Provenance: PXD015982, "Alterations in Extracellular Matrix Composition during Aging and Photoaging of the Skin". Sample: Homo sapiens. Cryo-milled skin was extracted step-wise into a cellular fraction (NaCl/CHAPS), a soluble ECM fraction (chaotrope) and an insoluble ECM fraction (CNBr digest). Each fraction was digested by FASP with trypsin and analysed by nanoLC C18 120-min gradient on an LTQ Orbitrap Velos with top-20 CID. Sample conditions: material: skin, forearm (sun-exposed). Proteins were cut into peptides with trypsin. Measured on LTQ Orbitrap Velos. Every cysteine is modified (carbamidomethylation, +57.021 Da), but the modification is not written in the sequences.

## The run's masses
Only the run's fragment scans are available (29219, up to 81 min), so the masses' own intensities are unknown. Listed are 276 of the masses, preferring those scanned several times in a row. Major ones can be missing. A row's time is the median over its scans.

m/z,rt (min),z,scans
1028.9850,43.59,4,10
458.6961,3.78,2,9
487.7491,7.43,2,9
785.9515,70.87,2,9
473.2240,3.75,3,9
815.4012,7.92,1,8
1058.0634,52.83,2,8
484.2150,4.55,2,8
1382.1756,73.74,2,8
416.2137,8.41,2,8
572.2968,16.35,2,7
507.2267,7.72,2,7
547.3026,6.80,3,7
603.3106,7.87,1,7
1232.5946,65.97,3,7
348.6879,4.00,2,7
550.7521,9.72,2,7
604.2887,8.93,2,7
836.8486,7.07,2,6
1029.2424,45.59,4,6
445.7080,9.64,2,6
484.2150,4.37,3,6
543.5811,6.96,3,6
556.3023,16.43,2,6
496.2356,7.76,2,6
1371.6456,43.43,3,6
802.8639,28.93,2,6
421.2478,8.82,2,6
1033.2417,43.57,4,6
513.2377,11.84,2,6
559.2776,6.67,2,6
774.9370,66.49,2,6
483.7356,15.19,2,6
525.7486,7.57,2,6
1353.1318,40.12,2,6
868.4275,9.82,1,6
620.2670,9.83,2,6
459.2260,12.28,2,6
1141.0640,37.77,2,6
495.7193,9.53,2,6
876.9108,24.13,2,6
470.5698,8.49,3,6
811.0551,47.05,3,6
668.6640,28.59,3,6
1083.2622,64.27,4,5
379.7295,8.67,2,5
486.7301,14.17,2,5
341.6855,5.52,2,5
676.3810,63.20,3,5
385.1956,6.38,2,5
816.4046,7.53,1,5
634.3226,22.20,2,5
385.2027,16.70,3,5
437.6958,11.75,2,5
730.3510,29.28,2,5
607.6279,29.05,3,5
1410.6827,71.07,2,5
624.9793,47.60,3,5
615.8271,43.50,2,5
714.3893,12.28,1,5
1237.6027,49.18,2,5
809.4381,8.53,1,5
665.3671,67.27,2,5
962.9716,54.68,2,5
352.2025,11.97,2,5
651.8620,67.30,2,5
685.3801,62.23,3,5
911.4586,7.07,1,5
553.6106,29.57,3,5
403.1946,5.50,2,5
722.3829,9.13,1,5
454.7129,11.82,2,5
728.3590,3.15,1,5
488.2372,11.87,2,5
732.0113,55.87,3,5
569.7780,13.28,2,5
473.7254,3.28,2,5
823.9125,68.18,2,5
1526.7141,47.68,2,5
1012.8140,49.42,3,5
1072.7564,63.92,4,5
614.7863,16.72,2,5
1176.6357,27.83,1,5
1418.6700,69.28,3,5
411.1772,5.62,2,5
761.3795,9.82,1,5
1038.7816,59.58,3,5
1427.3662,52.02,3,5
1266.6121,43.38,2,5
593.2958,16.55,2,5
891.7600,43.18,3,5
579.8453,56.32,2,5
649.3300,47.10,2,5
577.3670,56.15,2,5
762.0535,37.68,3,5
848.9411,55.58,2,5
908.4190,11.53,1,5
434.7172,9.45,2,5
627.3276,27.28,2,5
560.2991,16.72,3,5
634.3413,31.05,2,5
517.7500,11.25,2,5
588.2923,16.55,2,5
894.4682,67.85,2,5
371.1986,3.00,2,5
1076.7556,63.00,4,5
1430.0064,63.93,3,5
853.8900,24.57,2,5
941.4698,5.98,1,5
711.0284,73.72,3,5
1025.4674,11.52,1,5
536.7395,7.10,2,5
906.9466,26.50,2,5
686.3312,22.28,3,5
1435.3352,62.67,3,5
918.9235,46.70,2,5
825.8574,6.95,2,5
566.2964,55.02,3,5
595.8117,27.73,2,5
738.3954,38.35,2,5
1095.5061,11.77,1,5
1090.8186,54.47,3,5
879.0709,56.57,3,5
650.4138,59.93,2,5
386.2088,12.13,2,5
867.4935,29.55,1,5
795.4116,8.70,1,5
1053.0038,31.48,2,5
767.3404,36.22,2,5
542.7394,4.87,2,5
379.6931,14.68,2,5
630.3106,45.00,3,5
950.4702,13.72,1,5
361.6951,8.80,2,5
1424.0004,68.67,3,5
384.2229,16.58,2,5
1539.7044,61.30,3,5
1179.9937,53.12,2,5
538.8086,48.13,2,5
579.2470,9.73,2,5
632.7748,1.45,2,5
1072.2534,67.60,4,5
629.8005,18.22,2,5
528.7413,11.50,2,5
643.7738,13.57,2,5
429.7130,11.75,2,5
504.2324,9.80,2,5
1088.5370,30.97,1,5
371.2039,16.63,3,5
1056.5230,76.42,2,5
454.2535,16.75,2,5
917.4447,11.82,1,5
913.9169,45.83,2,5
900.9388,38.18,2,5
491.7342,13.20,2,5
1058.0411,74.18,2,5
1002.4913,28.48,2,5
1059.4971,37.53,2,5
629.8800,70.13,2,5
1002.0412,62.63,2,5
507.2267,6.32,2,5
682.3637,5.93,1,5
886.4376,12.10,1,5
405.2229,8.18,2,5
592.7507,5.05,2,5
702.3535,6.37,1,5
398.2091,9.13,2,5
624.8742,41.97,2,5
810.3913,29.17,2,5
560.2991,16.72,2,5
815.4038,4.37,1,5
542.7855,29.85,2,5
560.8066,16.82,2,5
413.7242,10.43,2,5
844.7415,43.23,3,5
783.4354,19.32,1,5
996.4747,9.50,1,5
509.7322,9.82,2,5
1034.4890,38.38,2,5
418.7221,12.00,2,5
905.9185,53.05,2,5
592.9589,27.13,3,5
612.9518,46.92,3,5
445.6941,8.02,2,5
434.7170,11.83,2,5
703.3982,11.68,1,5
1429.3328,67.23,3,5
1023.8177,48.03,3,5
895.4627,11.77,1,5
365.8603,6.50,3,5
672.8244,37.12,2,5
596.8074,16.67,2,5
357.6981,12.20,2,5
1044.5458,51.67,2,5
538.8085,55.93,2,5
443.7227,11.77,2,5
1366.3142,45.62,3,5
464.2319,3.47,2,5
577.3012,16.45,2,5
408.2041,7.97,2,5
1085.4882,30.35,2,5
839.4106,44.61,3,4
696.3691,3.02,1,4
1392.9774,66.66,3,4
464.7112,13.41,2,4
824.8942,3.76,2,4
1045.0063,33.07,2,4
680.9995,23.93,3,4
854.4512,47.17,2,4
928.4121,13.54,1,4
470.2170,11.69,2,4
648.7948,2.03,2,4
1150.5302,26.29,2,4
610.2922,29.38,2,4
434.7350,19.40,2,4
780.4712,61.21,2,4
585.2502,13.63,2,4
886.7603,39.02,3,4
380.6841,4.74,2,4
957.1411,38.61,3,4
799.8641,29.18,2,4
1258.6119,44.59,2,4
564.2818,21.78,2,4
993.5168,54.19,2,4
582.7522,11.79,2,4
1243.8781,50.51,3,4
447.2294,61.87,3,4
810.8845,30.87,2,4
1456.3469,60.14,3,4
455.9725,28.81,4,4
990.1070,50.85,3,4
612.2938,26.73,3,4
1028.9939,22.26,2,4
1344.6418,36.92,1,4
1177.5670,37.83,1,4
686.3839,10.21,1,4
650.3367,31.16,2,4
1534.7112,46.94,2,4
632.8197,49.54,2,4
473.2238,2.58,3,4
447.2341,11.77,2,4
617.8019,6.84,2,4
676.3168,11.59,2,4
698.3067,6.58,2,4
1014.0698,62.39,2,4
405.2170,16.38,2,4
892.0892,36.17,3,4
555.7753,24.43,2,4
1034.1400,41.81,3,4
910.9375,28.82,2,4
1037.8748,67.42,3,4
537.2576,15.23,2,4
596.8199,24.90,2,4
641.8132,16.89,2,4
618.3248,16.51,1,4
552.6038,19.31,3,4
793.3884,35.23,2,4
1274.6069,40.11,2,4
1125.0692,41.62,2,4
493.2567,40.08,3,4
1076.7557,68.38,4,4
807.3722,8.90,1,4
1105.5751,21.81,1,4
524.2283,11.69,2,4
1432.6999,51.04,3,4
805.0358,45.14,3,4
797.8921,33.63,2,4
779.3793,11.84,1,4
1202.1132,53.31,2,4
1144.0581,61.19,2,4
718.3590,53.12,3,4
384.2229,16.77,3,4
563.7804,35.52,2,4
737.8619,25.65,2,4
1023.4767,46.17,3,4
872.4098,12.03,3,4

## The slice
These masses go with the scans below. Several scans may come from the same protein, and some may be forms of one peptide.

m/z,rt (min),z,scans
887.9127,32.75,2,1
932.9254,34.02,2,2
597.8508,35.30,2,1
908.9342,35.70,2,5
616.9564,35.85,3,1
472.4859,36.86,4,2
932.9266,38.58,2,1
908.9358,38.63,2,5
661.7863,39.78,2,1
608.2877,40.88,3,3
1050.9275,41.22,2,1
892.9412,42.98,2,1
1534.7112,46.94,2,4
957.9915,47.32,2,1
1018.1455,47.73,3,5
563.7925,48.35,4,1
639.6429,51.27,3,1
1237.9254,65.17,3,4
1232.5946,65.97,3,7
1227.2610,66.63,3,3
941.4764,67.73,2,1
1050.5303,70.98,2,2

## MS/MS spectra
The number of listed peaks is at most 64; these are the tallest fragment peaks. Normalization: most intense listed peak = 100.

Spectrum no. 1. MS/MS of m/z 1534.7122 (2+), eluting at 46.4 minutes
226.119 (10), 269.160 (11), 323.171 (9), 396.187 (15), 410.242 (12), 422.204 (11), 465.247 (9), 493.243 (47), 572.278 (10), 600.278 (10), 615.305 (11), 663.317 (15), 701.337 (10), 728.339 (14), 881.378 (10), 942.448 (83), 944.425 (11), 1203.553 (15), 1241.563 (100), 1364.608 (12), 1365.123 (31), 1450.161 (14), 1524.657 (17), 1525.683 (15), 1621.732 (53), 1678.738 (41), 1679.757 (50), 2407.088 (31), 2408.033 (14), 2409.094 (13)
Best hit: GLP[+15.9949]GPPGAP[+15.9949]GPQGFQGPPGEP[+15.9949]GEP[+15.9949]GASGPMGPR
Reliability: less likely
Competing matches: GLP[+15.9949]GPP[+15.9949]GAPGPQGFQGPPGEP[+15.9949]GEP[+15.9949]GASGPMGPR, less likely
Explained peaks for the first candidate: 226.119 internal PQ, 323.171 b4-H2O, 396.187 internal P[+15.9949]GPQ, 422.204 internal P[+15.9949]GPPG, 493.243 internal P[+15.9949]GPPGA, 600.278 internal P[+15.9949]GPQGF, 701.337 y7, 942.448 y10, 1203.553 y25²⁺, 1241.563 y13, 1364.608 y29²⁺, 1524.657 y16, 1525.683 prec-H2O²⁺, 1621.732 y17, 1678.738 y18

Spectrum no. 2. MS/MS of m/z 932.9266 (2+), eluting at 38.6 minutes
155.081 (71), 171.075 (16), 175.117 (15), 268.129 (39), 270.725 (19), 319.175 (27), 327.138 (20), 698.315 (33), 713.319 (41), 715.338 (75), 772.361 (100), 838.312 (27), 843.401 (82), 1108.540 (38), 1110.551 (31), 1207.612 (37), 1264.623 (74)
Best hit: GP[+15.9949]P[+15.9949]GP[+15.9949]M[+15.9949]GPPGLAGPP[+15.9949]GESGR
Reliability: less likely
Explained peaks: 155.081 internal GP, 171.075 b2, 175.117 y1, 268.129 internal GPP[+15.9949], 319.175 y3, 698.315 y7-NH3, 715.338 y7, 772.361 y8, 843.401 y9, 1110.551 y12, 1207.612 y13, 1264.623 y14

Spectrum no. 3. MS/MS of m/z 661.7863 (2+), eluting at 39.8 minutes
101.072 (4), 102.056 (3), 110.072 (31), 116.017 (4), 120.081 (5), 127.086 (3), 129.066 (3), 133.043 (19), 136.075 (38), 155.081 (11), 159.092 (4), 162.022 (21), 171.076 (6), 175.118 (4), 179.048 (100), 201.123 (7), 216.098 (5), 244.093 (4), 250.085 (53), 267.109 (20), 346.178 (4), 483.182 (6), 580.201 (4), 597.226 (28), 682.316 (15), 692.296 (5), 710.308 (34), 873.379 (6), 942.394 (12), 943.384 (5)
Best hit: HESENLYSIAC
Reliability: almost certain
Explained peaks: 102.056 imm. E, 110.072 imm. H, 133.043 imm. C(cam), 136.075 imm. Y, 179.048 y1, 201.123 internal SI, 216.098 internal EN-CO, 244.093 internal EN, 250.085 y2, 267.109 b2, 483.182 b4, 580.201 b5-NH3, 597.226 b5, 682.316 a6, 692.296 b6-H2O, 710.308 b6, 873.379 b7, 942.394 b8-H2O, 943.384 b8-NH3

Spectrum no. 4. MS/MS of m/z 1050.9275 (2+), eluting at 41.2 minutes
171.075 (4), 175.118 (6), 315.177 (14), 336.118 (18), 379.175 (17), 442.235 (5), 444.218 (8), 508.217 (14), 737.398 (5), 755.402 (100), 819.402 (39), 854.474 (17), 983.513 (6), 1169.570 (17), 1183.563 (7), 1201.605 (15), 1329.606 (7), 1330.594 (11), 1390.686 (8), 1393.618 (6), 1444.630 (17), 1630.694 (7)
Best hit: DGYAGEDCGEEVPTIEGM[+15.9949]R
Reliability: highly likely
Explained peaks: 175.118 y1, 315.177 y3-CH4SO, 336.118 b3, 379.175 y3, 444.218 y4-CH4SO, 508.217 y4, 755.402 y7-CH4SO, 819.402 y7, 854.474 y8-CH4SO, 983.513 y9-CH4SO, 1169.570 y11-CH4SO, 1329.606 y12-CH4SO, 1393.618 y12, 1444.630 y13-CH4SO, 1630.694 y15-CH4SO

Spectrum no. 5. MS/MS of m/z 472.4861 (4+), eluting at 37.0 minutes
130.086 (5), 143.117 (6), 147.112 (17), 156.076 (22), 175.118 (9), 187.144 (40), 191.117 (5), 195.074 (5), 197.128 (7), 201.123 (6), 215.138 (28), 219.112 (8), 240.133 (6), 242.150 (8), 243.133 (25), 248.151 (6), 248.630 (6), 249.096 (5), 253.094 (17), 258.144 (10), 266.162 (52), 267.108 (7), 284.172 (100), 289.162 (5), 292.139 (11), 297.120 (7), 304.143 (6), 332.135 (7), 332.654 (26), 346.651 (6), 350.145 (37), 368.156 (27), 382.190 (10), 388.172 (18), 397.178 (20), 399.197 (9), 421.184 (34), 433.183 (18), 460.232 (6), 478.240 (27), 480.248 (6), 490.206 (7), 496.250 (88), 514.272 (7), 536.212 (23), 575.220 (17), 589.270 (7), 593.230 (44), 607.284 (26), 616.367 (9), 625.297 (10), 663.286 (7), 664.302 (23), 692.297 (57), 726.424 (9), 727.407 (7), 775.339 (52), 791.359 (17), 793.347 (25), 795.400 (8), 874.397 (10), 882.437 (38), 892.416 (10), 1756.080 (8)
Best hit: VPGHEDGVTISGLEPDHK
Reliability: almost certain
Explained peaks: 130.086 y1-NH3, 147.112 y1, 197.128 b2, 240.133 internal GVT-H2O, 248.630 y4²⁺, 258.144 internal GVT, 266.162 y2-H2O, 284.172 y2, 292.139 internal PGH, 304.143 y5-H2O²⁺, 346.651 b7²⁺, 350.145 internal PDH, 399.197 y3, 421.184 internal PGHE, 478.240 y4-H2O, 496.250 y4, 536.212 internal PGHED, 593.230 internal PGHEDG, 607.284 y5-H2O, 625.297 y5, 664.302 a7, 692.297 b7, 791.359 b8, 795.400 y7, 874.397 b9-H2O, 882.437 y8, 892.416 b9

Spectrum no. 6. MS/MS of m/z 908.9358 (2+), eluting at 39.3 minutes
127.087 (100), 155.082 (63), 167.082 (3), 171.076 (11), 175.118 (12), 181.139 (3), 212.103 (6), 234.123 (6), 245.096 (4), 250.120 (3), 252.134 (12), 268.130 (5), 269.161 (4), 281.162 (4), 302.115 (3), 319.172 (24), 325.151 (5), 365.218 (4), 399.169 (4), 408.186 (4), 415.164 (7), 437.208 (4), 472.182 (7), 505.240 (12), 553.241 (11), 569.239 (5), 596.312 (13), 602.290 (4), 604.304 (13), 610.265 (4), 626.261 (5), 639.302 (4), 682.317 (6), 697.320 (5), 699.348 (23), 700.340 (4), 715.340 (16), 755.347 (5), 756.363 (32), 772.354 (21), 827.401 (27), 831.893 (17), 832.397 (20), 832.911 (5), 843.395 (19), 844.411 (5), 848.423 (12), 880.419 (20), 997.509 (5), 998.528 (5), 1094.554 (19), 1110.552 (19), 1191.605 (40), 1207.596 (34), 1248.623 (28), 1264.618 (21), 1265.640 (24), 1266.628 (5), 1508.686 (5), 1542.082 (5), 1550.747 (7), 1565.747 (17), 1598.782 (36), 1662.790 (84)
Best hit: GPP[+15.9949]GPM[+15.9949]GPPGLAGPPGESGR
Reliability: about even
Competing matches: GPP[+15.9949]GPMGPP[+15.9949]GLAGPPGESGR, less likely; GPP[+15.9949]GP[+15.9949]MGPPGLAGPPGESGR, less likely
Explained peaks for the first candidate: 127.087 a2, 155.082 b2, 171.076 internal P[+15.9949]G, 175.118 y1, 245.096 internal PM[+15.9949], 250.120 b3-H2O, 252.134 internal GPP, 268.130 b3, 302.115 internal GPM[+15.9949], 319.172 y3, 325.151 b4, 365.218 internal PPGL, 399.169 internal PM[+15.9949]GP, 415.164 internal P[+15.9949]GPM[+15.9949], 505.240 y5, 553.241 internal PM[+15.9949]GPPG, 569.239 b6, 596.312 y13²⁺, 602.290 y6, 626.261 b7, 682.317 y7-NH3, 699.348 y7, 756.363 y8, 827.401 y9, 831.893 y18²⁺, 832.397 y18²⁺ M+1, 848.423 y19-CH4SO²⁺, 880.419 y19²⁺, 997.509 y11, 1094.554 y12, 1191.605 y13, 1248.623 y14, 1598.782 y18-CH4SO, 1662.790 y18

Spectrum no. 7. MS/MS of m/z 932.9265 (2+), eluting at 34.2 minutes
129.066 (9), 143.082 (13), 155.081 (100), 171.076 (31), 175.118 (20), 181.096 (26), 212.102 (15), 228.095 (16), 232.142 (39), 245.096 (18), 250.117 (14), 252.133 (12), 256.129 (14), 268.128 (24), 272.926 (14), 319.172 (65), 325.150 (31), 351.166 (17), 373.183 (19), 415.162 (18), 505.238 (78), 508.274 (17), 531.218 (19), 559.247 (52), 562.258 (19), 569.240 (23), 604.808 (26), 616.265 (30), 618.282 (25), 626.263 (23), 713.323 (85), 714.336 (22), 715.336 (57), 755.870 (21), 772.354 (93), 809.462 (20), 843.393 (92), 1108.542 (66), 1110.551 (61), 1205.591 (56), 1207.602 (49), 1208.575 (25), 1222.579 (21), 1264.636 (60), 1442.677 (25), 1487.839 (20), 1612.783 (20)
Best hit: GP[+15.9949]P[+15.9949]GP[+15.9949]M[+15.9949]GPPGLAGPP[+15.9949]GESGR
Reliability: about even
Competing matches: GPP[+15.9949]GPM[+15.9949]GP[+15.9949]P[+15.9949]GLAGPP[+15.9949]GESGR, less likely
Explained peaks for the first candidate: 129.066 internal AG, 143.082 a2, 155.081 internal GP, 171.076 b2, 175.118 y1, 232.142 y2, 252.133 internal GPP, 256.129 a3, 268.128 internal GPP[+15.9949], 319.172 y3, 325.150 internal GPP[+15.9949]G, 415.162 internal P[+15.9949]M[+15.9949]GP, 505.238 y5, 569.240 internal P[+15.9949]M[+15.9949]GPPG, 618.282 y6, 715.336 y7, 772.354 y8, 843.393 y9, 1110.551 y12, 1207.602 y13, 1264.636 y14

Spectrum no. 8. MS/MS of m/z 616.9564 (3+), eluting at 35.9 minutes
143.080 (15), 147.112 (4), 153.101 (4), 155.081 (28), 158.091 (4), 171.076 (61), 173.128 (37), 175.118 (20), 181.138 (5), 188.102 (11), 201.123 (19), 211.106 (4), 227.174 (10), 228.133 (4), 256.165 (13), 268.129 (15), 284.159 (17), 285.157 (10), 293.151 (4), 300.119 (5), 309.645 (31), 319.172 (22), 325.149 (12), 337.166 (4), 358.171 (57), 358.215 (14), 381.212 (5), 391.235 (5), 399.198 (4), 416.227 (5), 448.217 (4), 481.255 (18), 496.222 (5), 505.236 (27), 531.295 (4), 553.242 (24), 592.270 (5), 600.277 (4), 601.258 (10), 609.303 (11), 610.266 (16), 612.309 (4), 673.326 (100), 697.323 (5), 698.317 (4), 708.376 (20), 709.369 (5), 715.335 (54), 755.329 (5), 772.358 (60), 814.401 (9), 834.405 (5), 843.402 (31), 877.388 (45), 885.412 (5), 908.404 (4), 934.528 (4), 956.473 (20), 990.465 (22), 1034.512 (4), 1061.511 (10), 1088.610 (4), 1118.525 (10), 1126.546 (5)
Best hit: GPP[+15.9949]GPMGP[+15.9949]P[+15.9949]GLAGPP[+15.9949]GESGR
Reliability: more likely than not
Explained peaks: 143.080 internal P[+15.9949]G-CO, 155.081 b2, 158.091 y1-NH3, 171.076 internal P[+15.9949]G, 175.118 y1, 211.106 internal PP[+15.9949], 268.129 b3, 284.159 internal P[+15.9949]GL, 300.119 internal P[+15.9949]GE, 309.645 y6²⁺, 319.172 y3, 325.149 b4, 358.171 y7²⁺, 448.217 y4, 496.222 internal PP[+15.9949]GPM, 505.236 y5, 553.242 b6, 600.277 y6-H2O, 601.258 y6-NH3, 610.266 b7, 697.323 y7-H2O, 715.335 y7, 755.329 y8-NH3, 772.358 y8, 843.402 y9, 956.473 y10, 1126.546 y12

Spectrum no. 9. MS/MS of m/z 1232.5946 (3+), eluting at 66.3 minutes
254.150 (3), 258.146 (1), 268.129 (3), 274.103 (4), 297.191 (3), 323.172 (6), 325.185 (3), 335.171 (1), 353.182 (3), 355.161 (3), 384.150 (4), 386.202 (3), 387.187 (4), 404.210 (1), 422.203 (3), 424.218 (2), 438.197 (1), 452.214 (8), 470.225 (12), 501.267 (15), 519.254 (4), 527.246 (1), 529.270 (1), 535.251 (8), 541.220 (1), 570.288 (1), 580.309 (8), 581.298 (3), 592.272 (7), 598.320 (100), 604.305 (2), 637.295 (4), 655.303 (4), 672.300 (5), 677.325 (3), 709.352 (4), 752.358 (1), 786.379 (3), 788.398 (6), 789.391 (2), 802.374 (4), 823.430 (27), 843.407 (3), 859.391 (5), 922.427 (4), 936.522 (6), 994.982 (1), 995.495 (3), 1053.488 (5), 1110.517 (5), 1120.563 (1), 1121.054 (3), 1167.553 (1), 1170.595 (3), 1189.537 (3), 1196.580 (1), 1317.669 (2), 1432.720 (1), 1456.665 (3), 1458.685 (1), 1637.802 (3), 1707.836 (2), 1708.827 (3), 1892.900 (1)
Best hit: TGDAGPVGPP[+15.9949]GPP[+15.9949]GPP[+15.9949]GPPGPPSAGFDFSFLPQPPQEK
Reliability: less likely
Explained peaks: 254.150 internal GPV, 258.146 y2-H2O, 268.129 internal GPP[+15.9949], 274.103 b3, 323.172 internal PQP, 325.185 internal AGPV, 353.182 internal PPSA, 355.161 internal PQE, 384.150 b5-H2O, 386.202 y3-H2O, 387.187 y3-NH3, 404.210 y3, 422.203 internal P[+15.9949]GPPG, 438.197 internal P[+15.9949]GPP[+15.9949]G, 452.214 internal PPQE, 501.267 y4, 519.254 internal PP[+15.9949]GPPG, 535.251 internal PP[+15.9949]GPP[+15.9949]G, 580.309 y5-H2O, 581.298 y5-NH3, 598.320 y5, 637.295 b8-H2O, 655.303 b8, 677.325 internal PQPPQE, 709.352 y6-NH3, 752.358 b9, 823.430 y7, 922.427 b11, 936.522 y8, 994.982 y18²⁺, 1120.563 y21²⁺, 1170.595 y10, 1189.537 b14, 1196.580 y23-H2O²⁺, 1317.669 y11, 1432.720 y12, 1456.665 b17, 1707.836 y15, 1708.827 y15 M+1

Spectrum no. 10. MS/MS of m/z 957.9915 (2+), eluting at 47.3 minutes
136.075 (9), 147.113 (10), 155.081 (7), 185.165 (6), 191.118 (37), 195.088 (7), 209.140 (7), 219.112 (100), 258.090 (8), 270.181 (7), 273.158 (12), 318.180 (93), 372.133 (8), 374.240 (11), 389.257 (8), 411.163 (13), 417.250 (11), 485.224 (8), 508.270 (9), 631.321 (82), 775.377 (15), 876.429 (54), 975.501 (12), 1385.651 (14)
Best hit: FAVVITDGHVTGSPCGGIK
Reliability: almost certain
Explained peaks: 147.113 y1, 191.118 a2, 195.088 internal GH, 219.112 b2, 258.090 internal PC, 270.181 internal AVV, 318.180 b3, 372.133 internal PCGG, 374.240 y4, 389.257 a4, 411.163 internal TDGH, 417.250 b4, 631.321 y6, 775.377 y8, 876.429 y9, 975.501 y10, 1385.651 y14

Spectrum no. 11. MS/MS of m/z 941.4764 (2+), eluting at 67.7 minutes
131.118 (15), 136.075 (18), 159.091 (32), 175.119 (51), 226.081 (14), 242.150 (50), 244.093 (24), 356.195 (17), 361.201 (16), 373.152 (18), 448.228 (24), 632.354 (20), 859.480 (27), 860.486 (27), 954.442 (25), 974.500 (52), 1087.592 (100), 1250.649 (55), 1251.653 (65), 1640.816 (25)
Best hit: LQNEFYLDQVALSWR
Reliability: almost certain
Explained peaks: 136.075 imm. Y, 159.091 imm. W, 175.119 y1, 226.081 internal NE-H2O, 242.150 b2, 244.093 internal NE, 356.195 b3, 361.201 y2, 448.228 y3, 632.354 y5, 859.480 y7, 860.486 y7 M+1, 974.500 y8, 1087.592 y9, 1250.649 y10, 1251.653 y10 M+1, 1640.816 y13

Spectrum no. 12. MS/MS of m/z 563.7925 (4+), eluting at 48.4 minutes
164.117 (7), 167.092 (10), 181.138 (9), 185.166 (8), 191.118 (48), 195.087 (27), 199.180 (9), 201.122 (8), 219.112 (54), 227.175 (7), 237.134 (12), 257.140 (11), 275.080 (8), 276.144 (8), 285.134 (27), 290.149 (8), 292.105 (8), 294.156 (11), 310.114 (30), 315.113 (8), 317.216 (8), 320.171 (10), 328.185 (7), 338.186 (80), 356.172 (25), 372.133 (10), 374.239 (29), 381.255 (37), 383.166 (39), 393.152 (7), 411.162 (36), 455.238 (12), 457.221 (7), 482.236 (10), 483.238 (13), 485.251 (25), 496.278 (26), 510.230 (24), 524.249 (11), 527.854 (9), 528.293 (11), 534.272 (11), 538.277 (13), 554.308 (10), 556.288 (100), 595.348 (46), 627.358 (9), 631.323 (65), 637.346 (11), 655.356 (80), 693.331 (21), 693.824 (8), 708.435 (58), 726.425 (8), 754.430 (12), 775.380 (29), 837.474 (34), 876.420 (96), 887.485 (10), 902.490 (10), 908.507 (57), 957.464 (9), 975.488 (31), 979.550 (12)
Relative to scan 10, the neutral mass is about 337.17 Da heavier. Shared peaks include scan 10's y4, y6, y8, y9 and y10. Shifted by that mass: scan 10's b2 to 556.288 (b5 here), b3 to 655.356 (b6 here), b4 to 754.430 (b7 here).
Best hit: TVHFAVVITDGHVTGSPCGGIK
Reliability: almost certain
Explained peaks: 167.092 internal GH-CO, 191.118 internal FA-CO, 195.087 internal GH, 201.122 b2, 219.112 internal FA, 237.134 internal VH, 257.140 internal HF-CO, 275.080 internal CGG, 285.134 internal HF, 294.156 internal GHV, 310.114 internal DGH, 315.113 internal PCG, 317.216 y3, 320.171 b3-H2O, 328.185 b6²⁺, 338.186 b3, 356.172 internal HFA, 372.133 internal PCGG, 374.239 y4, 411.162 internal TDGH, 455.238 internal VHFA, 485.251 b4, 528.293 a5, 534.272 y5, 538.277 b5-H2O, 556.288 b5, 627.358 a6, 631.323 y6, 637.346 b6-H2O, 655.356 b6, 693.331 y14²⁺, 726.425 a7, 754.430 b7, 775.380 y8, 876.420 y9, 957.464 y10-H2O, 975.488 y10

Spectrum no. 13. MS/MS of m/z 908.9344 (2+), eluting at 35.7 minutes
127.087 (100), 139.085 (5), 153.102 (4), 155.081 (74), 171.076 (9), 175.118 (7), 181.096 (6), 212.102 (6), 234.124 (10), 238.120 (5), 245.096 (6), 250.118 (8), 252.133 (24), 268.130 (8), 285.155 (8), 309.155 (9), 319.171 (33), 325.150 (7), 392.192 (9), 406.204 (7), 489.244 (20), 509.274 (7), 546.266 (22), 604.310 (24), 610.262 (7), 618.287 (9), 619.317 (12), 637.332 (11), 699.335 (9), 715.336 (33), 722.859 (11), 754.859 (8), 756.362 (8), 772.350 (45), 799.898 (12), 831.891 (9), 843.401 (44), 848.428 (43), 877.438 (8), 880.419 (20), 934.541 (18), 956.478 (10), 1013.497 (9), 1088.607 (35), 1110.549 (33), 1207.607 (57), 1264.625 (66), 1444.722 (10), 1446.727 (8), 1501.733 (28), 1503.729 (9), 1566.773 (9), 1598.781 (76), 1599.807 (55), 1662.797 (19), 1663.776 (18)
Best hit: GPPGPM[+15.9949]GPPGLAGPP[+15.9949]GESGR
Reliability: about even
Competing matches: GPPGP[+15.9949]MGPPGLAGPP[+15.9949]GESGR, less likely; GPP[+15.9949]GPMGPPGLAGPP[+15.9949]GESGR, less likely
Explained peaks for the first candidate: 127.087 a2, 155.081 b2, 171.076 internal P[+15.9949]G, 175.118 y1, 234.124 b3-H2O, 245.096 internal PM[+15.9949], 252.133 b3, 268.130 internal GPP[+15.9949], 309.155 b4, 319.171 y3, 325.150 internal GPP[+15.9949]G, 406.204 b5, 489.244 b6-CH4SO, 546.266 b7-CH4SO, 604.310 y13²⁺, 610.262 b7, 618.287 y6, 715.336 y7, 722.859 y16-CH4SO²⁺, 754.859 y16²⁺, 772.350 y8, 799.898 y18-CH4SO²⁺, 831.891 y18²⁺, 843.401 y9, 848.428 y19-CH4SO²⁺, 880.419 y19²⁺, 956.478 y10, 1013.497 y11, 1110.549 y12, 1207.607 y13, 1264.625 y14, 1444.722 y16-CH4SO, 1501.733 y17-CH4SO, 1598.781 y18-CH4SO, 1662.797 y18

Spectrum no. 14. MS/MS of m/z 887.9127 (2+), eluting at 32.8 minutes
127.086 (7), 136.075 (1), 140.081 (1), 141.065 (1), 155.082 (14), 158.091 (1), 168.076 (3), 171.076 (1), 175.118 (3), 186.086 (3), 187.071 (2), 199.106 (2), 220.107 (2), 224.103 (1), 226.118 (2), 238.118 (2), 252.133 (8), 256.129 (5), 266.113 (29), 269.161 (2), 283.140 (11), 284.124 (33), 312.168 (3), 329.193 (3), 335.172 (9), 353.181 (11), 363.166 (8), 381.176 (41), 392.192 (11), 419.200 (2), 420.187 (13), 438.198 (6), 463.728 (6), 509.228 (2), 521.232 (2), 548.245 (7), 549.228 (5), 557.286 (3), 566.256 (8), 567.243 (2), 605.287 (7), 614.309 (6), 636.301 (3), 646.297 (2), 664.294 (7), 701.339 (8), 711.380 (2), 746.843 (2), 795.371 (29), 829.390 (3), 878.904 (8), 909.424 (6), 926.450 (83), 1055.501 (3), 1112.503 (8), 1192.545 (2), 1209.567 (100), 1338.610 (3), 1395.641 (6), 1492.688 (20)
Best hit: QGPPGEPGEPGASGPMGPR
Reliability: almost certain
Explained peaks: 127.086 internal GP-CO, 155.082 internal GP, 158.091 a2, 168.076 b2-H2O, 175.118 y1, 186.086 b2, 187.071 internal GE, 226.118 internal PGA, 252.133 internal GPP, 266.113 b3-NH3, 283.140 b3, 284.124 internal PGE, 312.168 y3-NH3, 329.193 y3, 363.166 b4-NH3, 381.176 internal PPGE, 419.200 b5-H2O, 420.187 b5-NH3, 438.198 internal PGEPG, 463.728 y10²⁺, 548.245 b6-H2O, 549.228 b6-NH3, 557.286 y5, 566.256 b6, 567.243 internal PGEPGE, 605.287 y13²⁺, 614.309 y6, 701.339 y7, 746.843 y16²⁺, 795.371 y17²⁺, 829.390 y9, 878.904 prec-H2O²⁺, 909.424 y10-NH3, 926.450 y10, 1055.501 y11, 1112.503 y12, 1192.545 y13-NH3, 1209.567 y13, 1338.610 y14, 1395.641 y15, 1492.688 y16

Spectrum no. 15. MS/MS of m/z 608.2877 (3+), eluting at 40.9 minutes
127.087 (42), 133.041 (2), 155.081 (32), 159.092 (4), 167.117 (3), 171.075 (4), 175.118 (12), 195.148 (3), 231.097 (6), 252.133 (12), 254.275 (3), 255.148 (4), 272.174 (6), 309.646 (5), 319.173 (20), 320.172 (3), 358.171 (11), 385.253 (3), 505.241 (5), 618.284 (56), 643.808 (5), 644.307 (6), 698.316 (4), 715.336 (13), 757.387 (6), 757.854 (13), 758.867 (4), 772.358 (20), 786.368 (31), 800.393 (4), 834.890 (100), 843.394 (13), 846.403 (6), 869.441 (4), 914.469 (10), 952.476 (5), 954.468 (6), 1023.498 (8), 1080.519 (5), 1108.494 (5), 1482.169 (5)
Best hit: GPPGPMGPP[+15.9949]GLAGPPGESGR plus a sodium ion in place of a proton (+21.982 Da), site not determined
Reliability: less likely
Competing matches: GPPGPMGPPGLAGPP[+15.9949]GESGR, carrying a sodium ion in place of a proton (+21.982 Da) at an undetermined site, less likely
Explained peaks for the first candidate: 127.087 a2, 155.081 b2, 171.075 internal P[+15.9949]G, 175.118 y1, 252.133 b3, 319.173 y3, 643.808 y14²⁺, 644.307 y14²⁺ M+1, 757.854 y16²⁺, 786.368 y17²⁺, 834.890 y18²⁺

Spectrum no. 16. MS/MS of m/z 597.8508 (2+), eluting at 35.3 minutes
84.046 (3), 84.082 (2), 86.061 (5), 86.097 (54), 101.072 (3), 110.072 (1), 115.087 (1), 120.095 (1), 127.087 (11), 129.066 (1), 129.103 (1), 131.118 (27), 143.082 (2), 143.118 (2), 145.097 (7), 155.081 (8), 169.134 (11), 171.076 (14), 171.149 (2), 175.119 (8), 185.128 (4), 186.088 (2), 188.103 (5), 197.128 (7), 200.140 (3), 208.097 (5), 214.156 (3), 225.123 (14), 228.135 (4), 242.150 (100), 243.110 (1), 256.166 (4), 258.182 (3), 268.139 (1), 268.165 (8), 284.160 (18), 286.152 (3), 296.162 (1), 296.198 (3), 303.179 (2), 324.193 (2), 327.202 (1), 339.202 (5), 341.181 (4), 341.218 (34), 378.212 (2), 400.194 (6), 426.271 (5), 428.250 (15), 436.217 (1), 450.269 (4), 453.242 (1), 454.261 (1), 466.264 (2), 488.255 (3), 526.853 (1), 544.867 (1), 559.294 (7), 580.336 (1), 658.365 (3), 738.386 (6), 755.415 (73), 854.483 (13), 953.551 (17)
Best hit: LQVVPVAANQR
Reliability: almost certain
Explained peaks: 86.097 imm. L/I, 101.072 imm. Q, 115.087 internal AA-CO, 143.082 internal AA, 169.134 internal VP-CO, 175.119 y1, 186.088 internal AN, 197.128 internal VP, 200.140 internal QV-CO, 214.156 a2, 225.123 b2-NH3, 228.135 internal QV, 242.150 b2, 243.110 internal NQ, 268.165 internal PVA, 286.152 y2-NH3, 296.198 internal VVP, 303.179 y2, 324.193 b3-NH3, 327.202 internal QVV, 339.202 internal PVAA, 341.218 b3, 378.212 y7²⁺, 400.194 y3-NH3, 453.242 internal PVAAN, 488.255 y4, 559.294 y5, 658.365 y6, 738.386 y7-NH3, 755.415 y7, 854.483 y8, 953.551 y9

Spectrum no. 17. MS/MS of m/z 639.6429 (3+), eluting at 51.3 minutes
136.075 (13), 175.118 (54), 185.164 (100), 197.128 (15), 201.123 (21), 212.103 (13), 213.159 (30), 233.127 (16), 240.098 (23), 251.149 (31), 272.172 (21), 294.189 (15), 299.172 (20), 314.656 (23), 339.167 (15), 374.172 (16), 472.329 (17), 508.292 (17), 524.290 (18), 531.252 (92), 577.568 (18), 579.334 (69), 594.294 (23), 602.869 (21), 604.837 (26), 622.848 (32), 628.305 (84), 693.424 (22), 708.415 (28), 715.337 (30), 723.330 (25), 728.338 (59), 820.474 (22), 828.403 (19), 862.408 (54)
Best hit: LHFSDQVEVFSPPGSDR
Reliability: highly likely
Explained peaks: 175.118 y1, 251.149 b2, 314.656 y6²⁺, 339.167 internal SPPG, 531.252 y5, 628.305 y6, 715.337 y7, 728.338 b6, 862.408 y8

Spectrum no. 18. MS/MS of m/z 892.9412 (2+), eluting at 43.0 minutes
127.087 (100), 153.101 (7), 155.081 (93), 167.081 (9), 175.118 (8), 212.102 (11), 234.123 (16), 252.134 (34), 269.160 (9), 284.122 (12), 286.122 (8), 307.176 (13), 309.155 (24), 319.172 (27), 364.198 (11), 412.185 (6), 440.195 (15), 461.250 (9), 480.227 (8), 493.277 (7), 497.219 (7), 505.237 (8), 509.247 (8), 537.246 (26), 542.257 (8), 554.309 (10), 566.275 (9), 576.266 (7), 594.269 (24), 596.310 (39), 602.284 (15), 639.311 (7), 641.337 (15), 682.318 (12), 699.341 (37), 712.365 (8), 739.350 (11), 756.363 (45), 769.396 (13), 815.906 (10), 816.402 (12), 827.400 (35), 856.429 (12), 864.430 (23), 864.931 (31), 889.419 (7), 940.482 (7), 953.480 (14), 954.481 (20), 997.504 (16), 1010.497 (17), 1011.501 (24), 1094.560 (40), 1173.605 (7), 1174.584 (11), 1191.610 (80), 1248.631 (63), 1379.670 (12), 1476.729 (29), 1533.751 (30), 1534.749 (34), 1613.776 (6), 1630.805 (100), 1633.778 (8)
Best hit: GPPGPMGPPGLAGPPGESGR
Reliability: almost certain
Explained peaks: 127.087 a2, 155.081 b2, 175.118 y1, 234.123 b3-H2O, 252.134 b3, 284.122 internal PGE, 286.122 internal GPM, 309.155 b4, 319.172 y3, 440.195 internal PGPMG, 480.227 internal PPGPM, 493.277 internal PPGLAG, 505.237 y5, 537.246 b6, 566.275 a7, 594.269 b7, 596.310 y13²⁺, 602.284 y6, 682.318 y7-NH3, 699.341 y7, 756.363 y8, 815.906 y18²⁺, 816.402 y18²⁺ M+1, 827.400 y9, 864.430 y19²⁺, 864.931 y19²⁺ M+1, 940.482 y10, 997.504 y11, 1011.501 b12-H2O, 1094.560 y12, 1173.605 y13-H2O, 1174.584 y13-NH3, 1191.610 y13, 1248.631 y14, 1379.670 y15, 1476.729 y16, 1533.751 y17, 1534.749 y17 M+1, 1613.776 y18-NH3, 1630.805 y18

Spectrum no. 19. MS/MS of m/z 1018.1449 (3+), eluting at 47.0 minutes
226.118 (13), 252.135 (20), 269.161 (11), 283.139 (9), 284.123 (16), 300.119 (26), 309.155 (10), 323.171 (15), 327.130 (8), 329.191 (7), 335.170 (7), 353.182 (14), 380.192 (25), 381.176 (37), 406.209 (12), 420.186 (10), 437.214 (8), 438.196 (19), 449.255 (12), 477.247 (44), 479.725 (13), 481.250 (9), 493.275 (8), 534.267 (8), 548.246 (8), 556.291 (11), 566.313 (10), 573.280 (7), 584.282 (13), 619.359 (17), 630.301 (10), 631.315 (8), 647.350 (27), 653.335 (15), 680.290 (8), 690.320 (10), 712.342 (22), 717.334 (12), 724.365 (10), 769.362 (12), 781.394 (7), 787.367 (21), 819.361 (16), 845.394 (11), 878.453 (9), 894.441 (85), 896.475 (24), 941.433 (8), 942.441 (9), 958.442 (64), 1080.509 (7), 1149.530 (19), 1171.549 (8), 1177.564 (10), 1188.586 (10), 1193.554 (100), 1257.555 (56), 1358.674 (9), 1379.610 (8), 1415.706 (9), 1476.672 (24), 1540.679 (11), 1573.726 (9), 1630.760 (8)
Best hit: GLPGPPGAPGPQGFQGPPGEP[+15.9949]GEP[+15.9949]GASGPM[+15.9949]GPR
Reliability: about even
Explained peaks: 226.118 internal PGA, 252.135 internal PGP, 283.139 internal GPQ, 284.123 internal PGE, 300.119 internal GEP[+15.9949], 309.155 internal GPPG, 323.171 internal PPGA, 329.191 y3, 380.192 internal PGPQ, 381.176 internal PPGE, 406.209 internal PGPPG, 437.214 internal PGPQG, 477.247 internal PGPPGA, 479.725 y10²⁺, 573.280 y5, 584.282 internal PGPQGF, 619.359 a8, 630.301 y6, 647.350 b8, 653.335 y7-CH4SO, 717.334 y7, 781.394 y9-CH4SO, 787.367 y17-CH4SO²⁺, 819.361 y17²⁺, 845.394 y9, 894.441 y10-CH4SO, 958.442 y10, 1080.509 y12-CH4SO, 1193.554 y13-CH4SO, 1257.555 y13, 1358.674 b15, 1379.610 y15-CH4SO, 1415.706 b16, 1476.672 y16-CH4SO, 1540.679 y16, 1573.726 y17-CH4SO

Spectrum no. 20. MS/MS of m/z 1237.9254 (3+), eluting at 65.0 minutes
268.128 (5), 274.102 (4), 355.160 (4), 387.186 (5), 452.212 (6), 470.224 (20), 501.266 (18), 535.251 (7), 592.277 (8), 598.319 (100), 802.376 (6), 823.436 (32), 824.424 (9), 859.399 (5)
Best hit: no confident match

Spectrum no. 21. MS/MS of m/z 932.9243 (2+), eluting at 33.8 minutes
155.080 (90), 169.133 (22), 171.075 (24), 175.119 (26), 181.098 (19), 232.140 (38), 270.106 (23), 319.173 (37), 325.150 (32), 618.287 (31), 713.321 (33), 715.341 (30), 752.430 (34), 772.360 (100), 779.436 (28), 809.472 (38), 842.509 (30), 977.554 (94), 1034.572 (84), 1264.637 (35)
Best hit: no confident match

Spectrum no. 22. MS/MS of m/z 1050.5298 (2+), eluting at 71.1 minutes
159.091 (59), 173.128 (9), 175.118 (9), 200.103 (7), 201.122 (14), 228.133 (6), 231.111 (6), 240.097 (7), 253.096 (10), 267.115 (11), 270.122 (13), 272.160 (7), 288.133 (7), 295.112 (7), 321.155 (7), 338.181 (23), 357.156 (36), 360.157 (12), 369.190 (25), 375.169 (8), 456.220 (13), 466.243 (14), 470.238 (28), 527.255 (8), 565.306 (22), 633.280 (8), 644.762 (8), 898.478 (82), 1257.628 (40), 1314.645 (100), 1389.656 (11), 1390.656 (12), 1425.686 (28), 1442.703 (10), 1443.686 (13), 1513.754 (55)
Best hit: LSWTVAQGPFDSFVVQYR
Reliability: almost certain
Explained peaks: 159.091 imm. W, 173.128 a2, 175.118 y1, 200.103 internal AQ, 201.122 b2, 228.133 internal VQ, 270.122 internal WT-H2O, 272.160 internal TVA, 288.133 internal WT, 321.155 y2-NH3, 338.181 y2, 360.157 internal PFD, 369.190 b3-H2O, 466.243 y3, 470.238 b4-H2O, 565.306 y4, 898.478 y7, 1257.628 y10, 1314.645 y11, 1425.686 y12-NH3, 1442.703 y12, 1513.754 y13

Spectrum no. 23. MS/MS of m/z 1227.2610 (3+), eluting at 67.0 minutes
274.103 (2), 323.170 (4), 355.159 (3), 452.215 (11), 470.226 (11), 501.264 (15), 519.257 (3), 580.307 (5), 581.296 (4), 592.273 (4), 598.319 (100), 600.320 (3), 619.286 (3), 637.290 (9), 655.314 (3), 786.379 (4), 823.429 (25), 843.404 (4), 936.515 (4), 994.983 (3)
Best hit: unassigned

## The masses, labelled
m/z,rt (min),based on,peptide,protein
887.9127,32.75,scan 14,QGPPGEPGEPGASGPMGPR,COL1A1
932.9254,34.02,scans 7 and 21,GP[+15.9949]P[+15.9949]GP[+15.9949]M[+15.9949]GPPGLAGPP[+15.9949]GESGR (only a guess),"COL1A1, if the peptide is right"
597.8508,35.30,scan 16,LQVVPVAANQR,TNXB
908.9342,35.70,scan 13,GPPGPM[+15.9949]GPPGLAGPP[+15.9949]GESGR (only a guess),"COL1A1, if the peptide is right"
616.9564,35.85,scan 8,GPP[+15.9949]GPMGP[+15.9949]P[+15.9949]GLAGPP[+15.9949]GESGR (uncertain),"COL1A1, if the peptide is right"
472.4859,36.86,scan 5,VPGHEDGVTISGLEPDHK,TNXB
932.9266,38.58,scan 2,GP[+15.9949]P[+15.9949]GP[+15.9949]M[+15.9949]GPPGLAGPP[+15.9949]GESGR (only a guess),"COL1A1, if the peptide is right"
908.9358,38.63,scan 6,GPP[+15.9949]GPM[+15.9949]GPPGLAGPPGESGR (only a guess),"COL1A1, if the peptide is right"
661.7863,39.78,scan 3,HESENLYSIAC,COL6A2
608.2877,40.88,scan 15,"GPPGPMGPP[+15.9949]GLAGPPGESGR and a sodium ion in place of a proton (+21.982 Da), position not fixed by the fragments (only a guess)","COL1A1, if the peptide is right"
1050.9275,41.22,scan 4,DGYAGEDCGEEVPTIEGM[+15.9949]R,TNXB
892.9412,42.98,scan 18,GPPGPMGPPGLAGPPGESGR,COL1A1
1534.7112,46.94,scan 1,GLP[+15.9949]GPPGAP[+15.9949]GPQGFQGPPGEP[+15.9949]GEP[+15.9949]GASGPMGPR (only a guess),"COL1A1, if the peptide is right"
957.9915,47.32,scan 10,FAVVITDGHVTGSPCGGIK,COL6A2
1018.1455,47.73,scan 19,GLPGPPGAPGPQGFQGPPGEP[+15.9949]GEP[+15.9949]GASGPM[+15.9949]GPR (only a guess),"COL1A1, if the peptide is right"
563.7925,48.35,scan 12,TVHFAVVITDGHVTGSPCGGIK,COL6A2
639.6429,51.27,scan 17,LHFSDQVEVFSPPGSDR,COL6A2
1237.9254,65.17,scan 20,not assigned,-
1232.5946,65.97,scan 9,TGDAGPVGPP[+15.9949]GPP[+15.9949]GPP[+15.9949]GPPGPPSAGFDFSFLPQPPQEK (only a guess),"COL1A1, if the peptide is right"
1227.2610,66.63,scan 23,not assigned,-
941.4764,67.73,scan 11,LQNEFYLDQVALSWR,COL6A2
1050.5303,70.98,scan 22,LSWTVAQGPFDSFVVQYR,TNXB

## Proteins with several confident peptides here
- Scans 3, 10, 11, 12 and 17: 5 peptides of Collagen alpha-2(VI) chain (COL6A2, P12110). These scans cover residues 81-95, 99-115, 153-174 and 767-777 of its 1019 residues.
- Scans 4, 5, 16 and 22: 4 peptides of Tenascin-X (TNXB, P22105). These scans cover residues 738-756, 2240-2257, 3396-3406 and 3467-3484 of its 4244 residues.
- Scans 14 and 18: 2 peptides of Collagen alpha-1(I) chain (COL1A1, P02452). These scans cover residues 202-220 and 995-1014 of its 1464 residues. Scans 1, 2, 6, 7, 8, 9, 13, 15 and 19 may belong here too.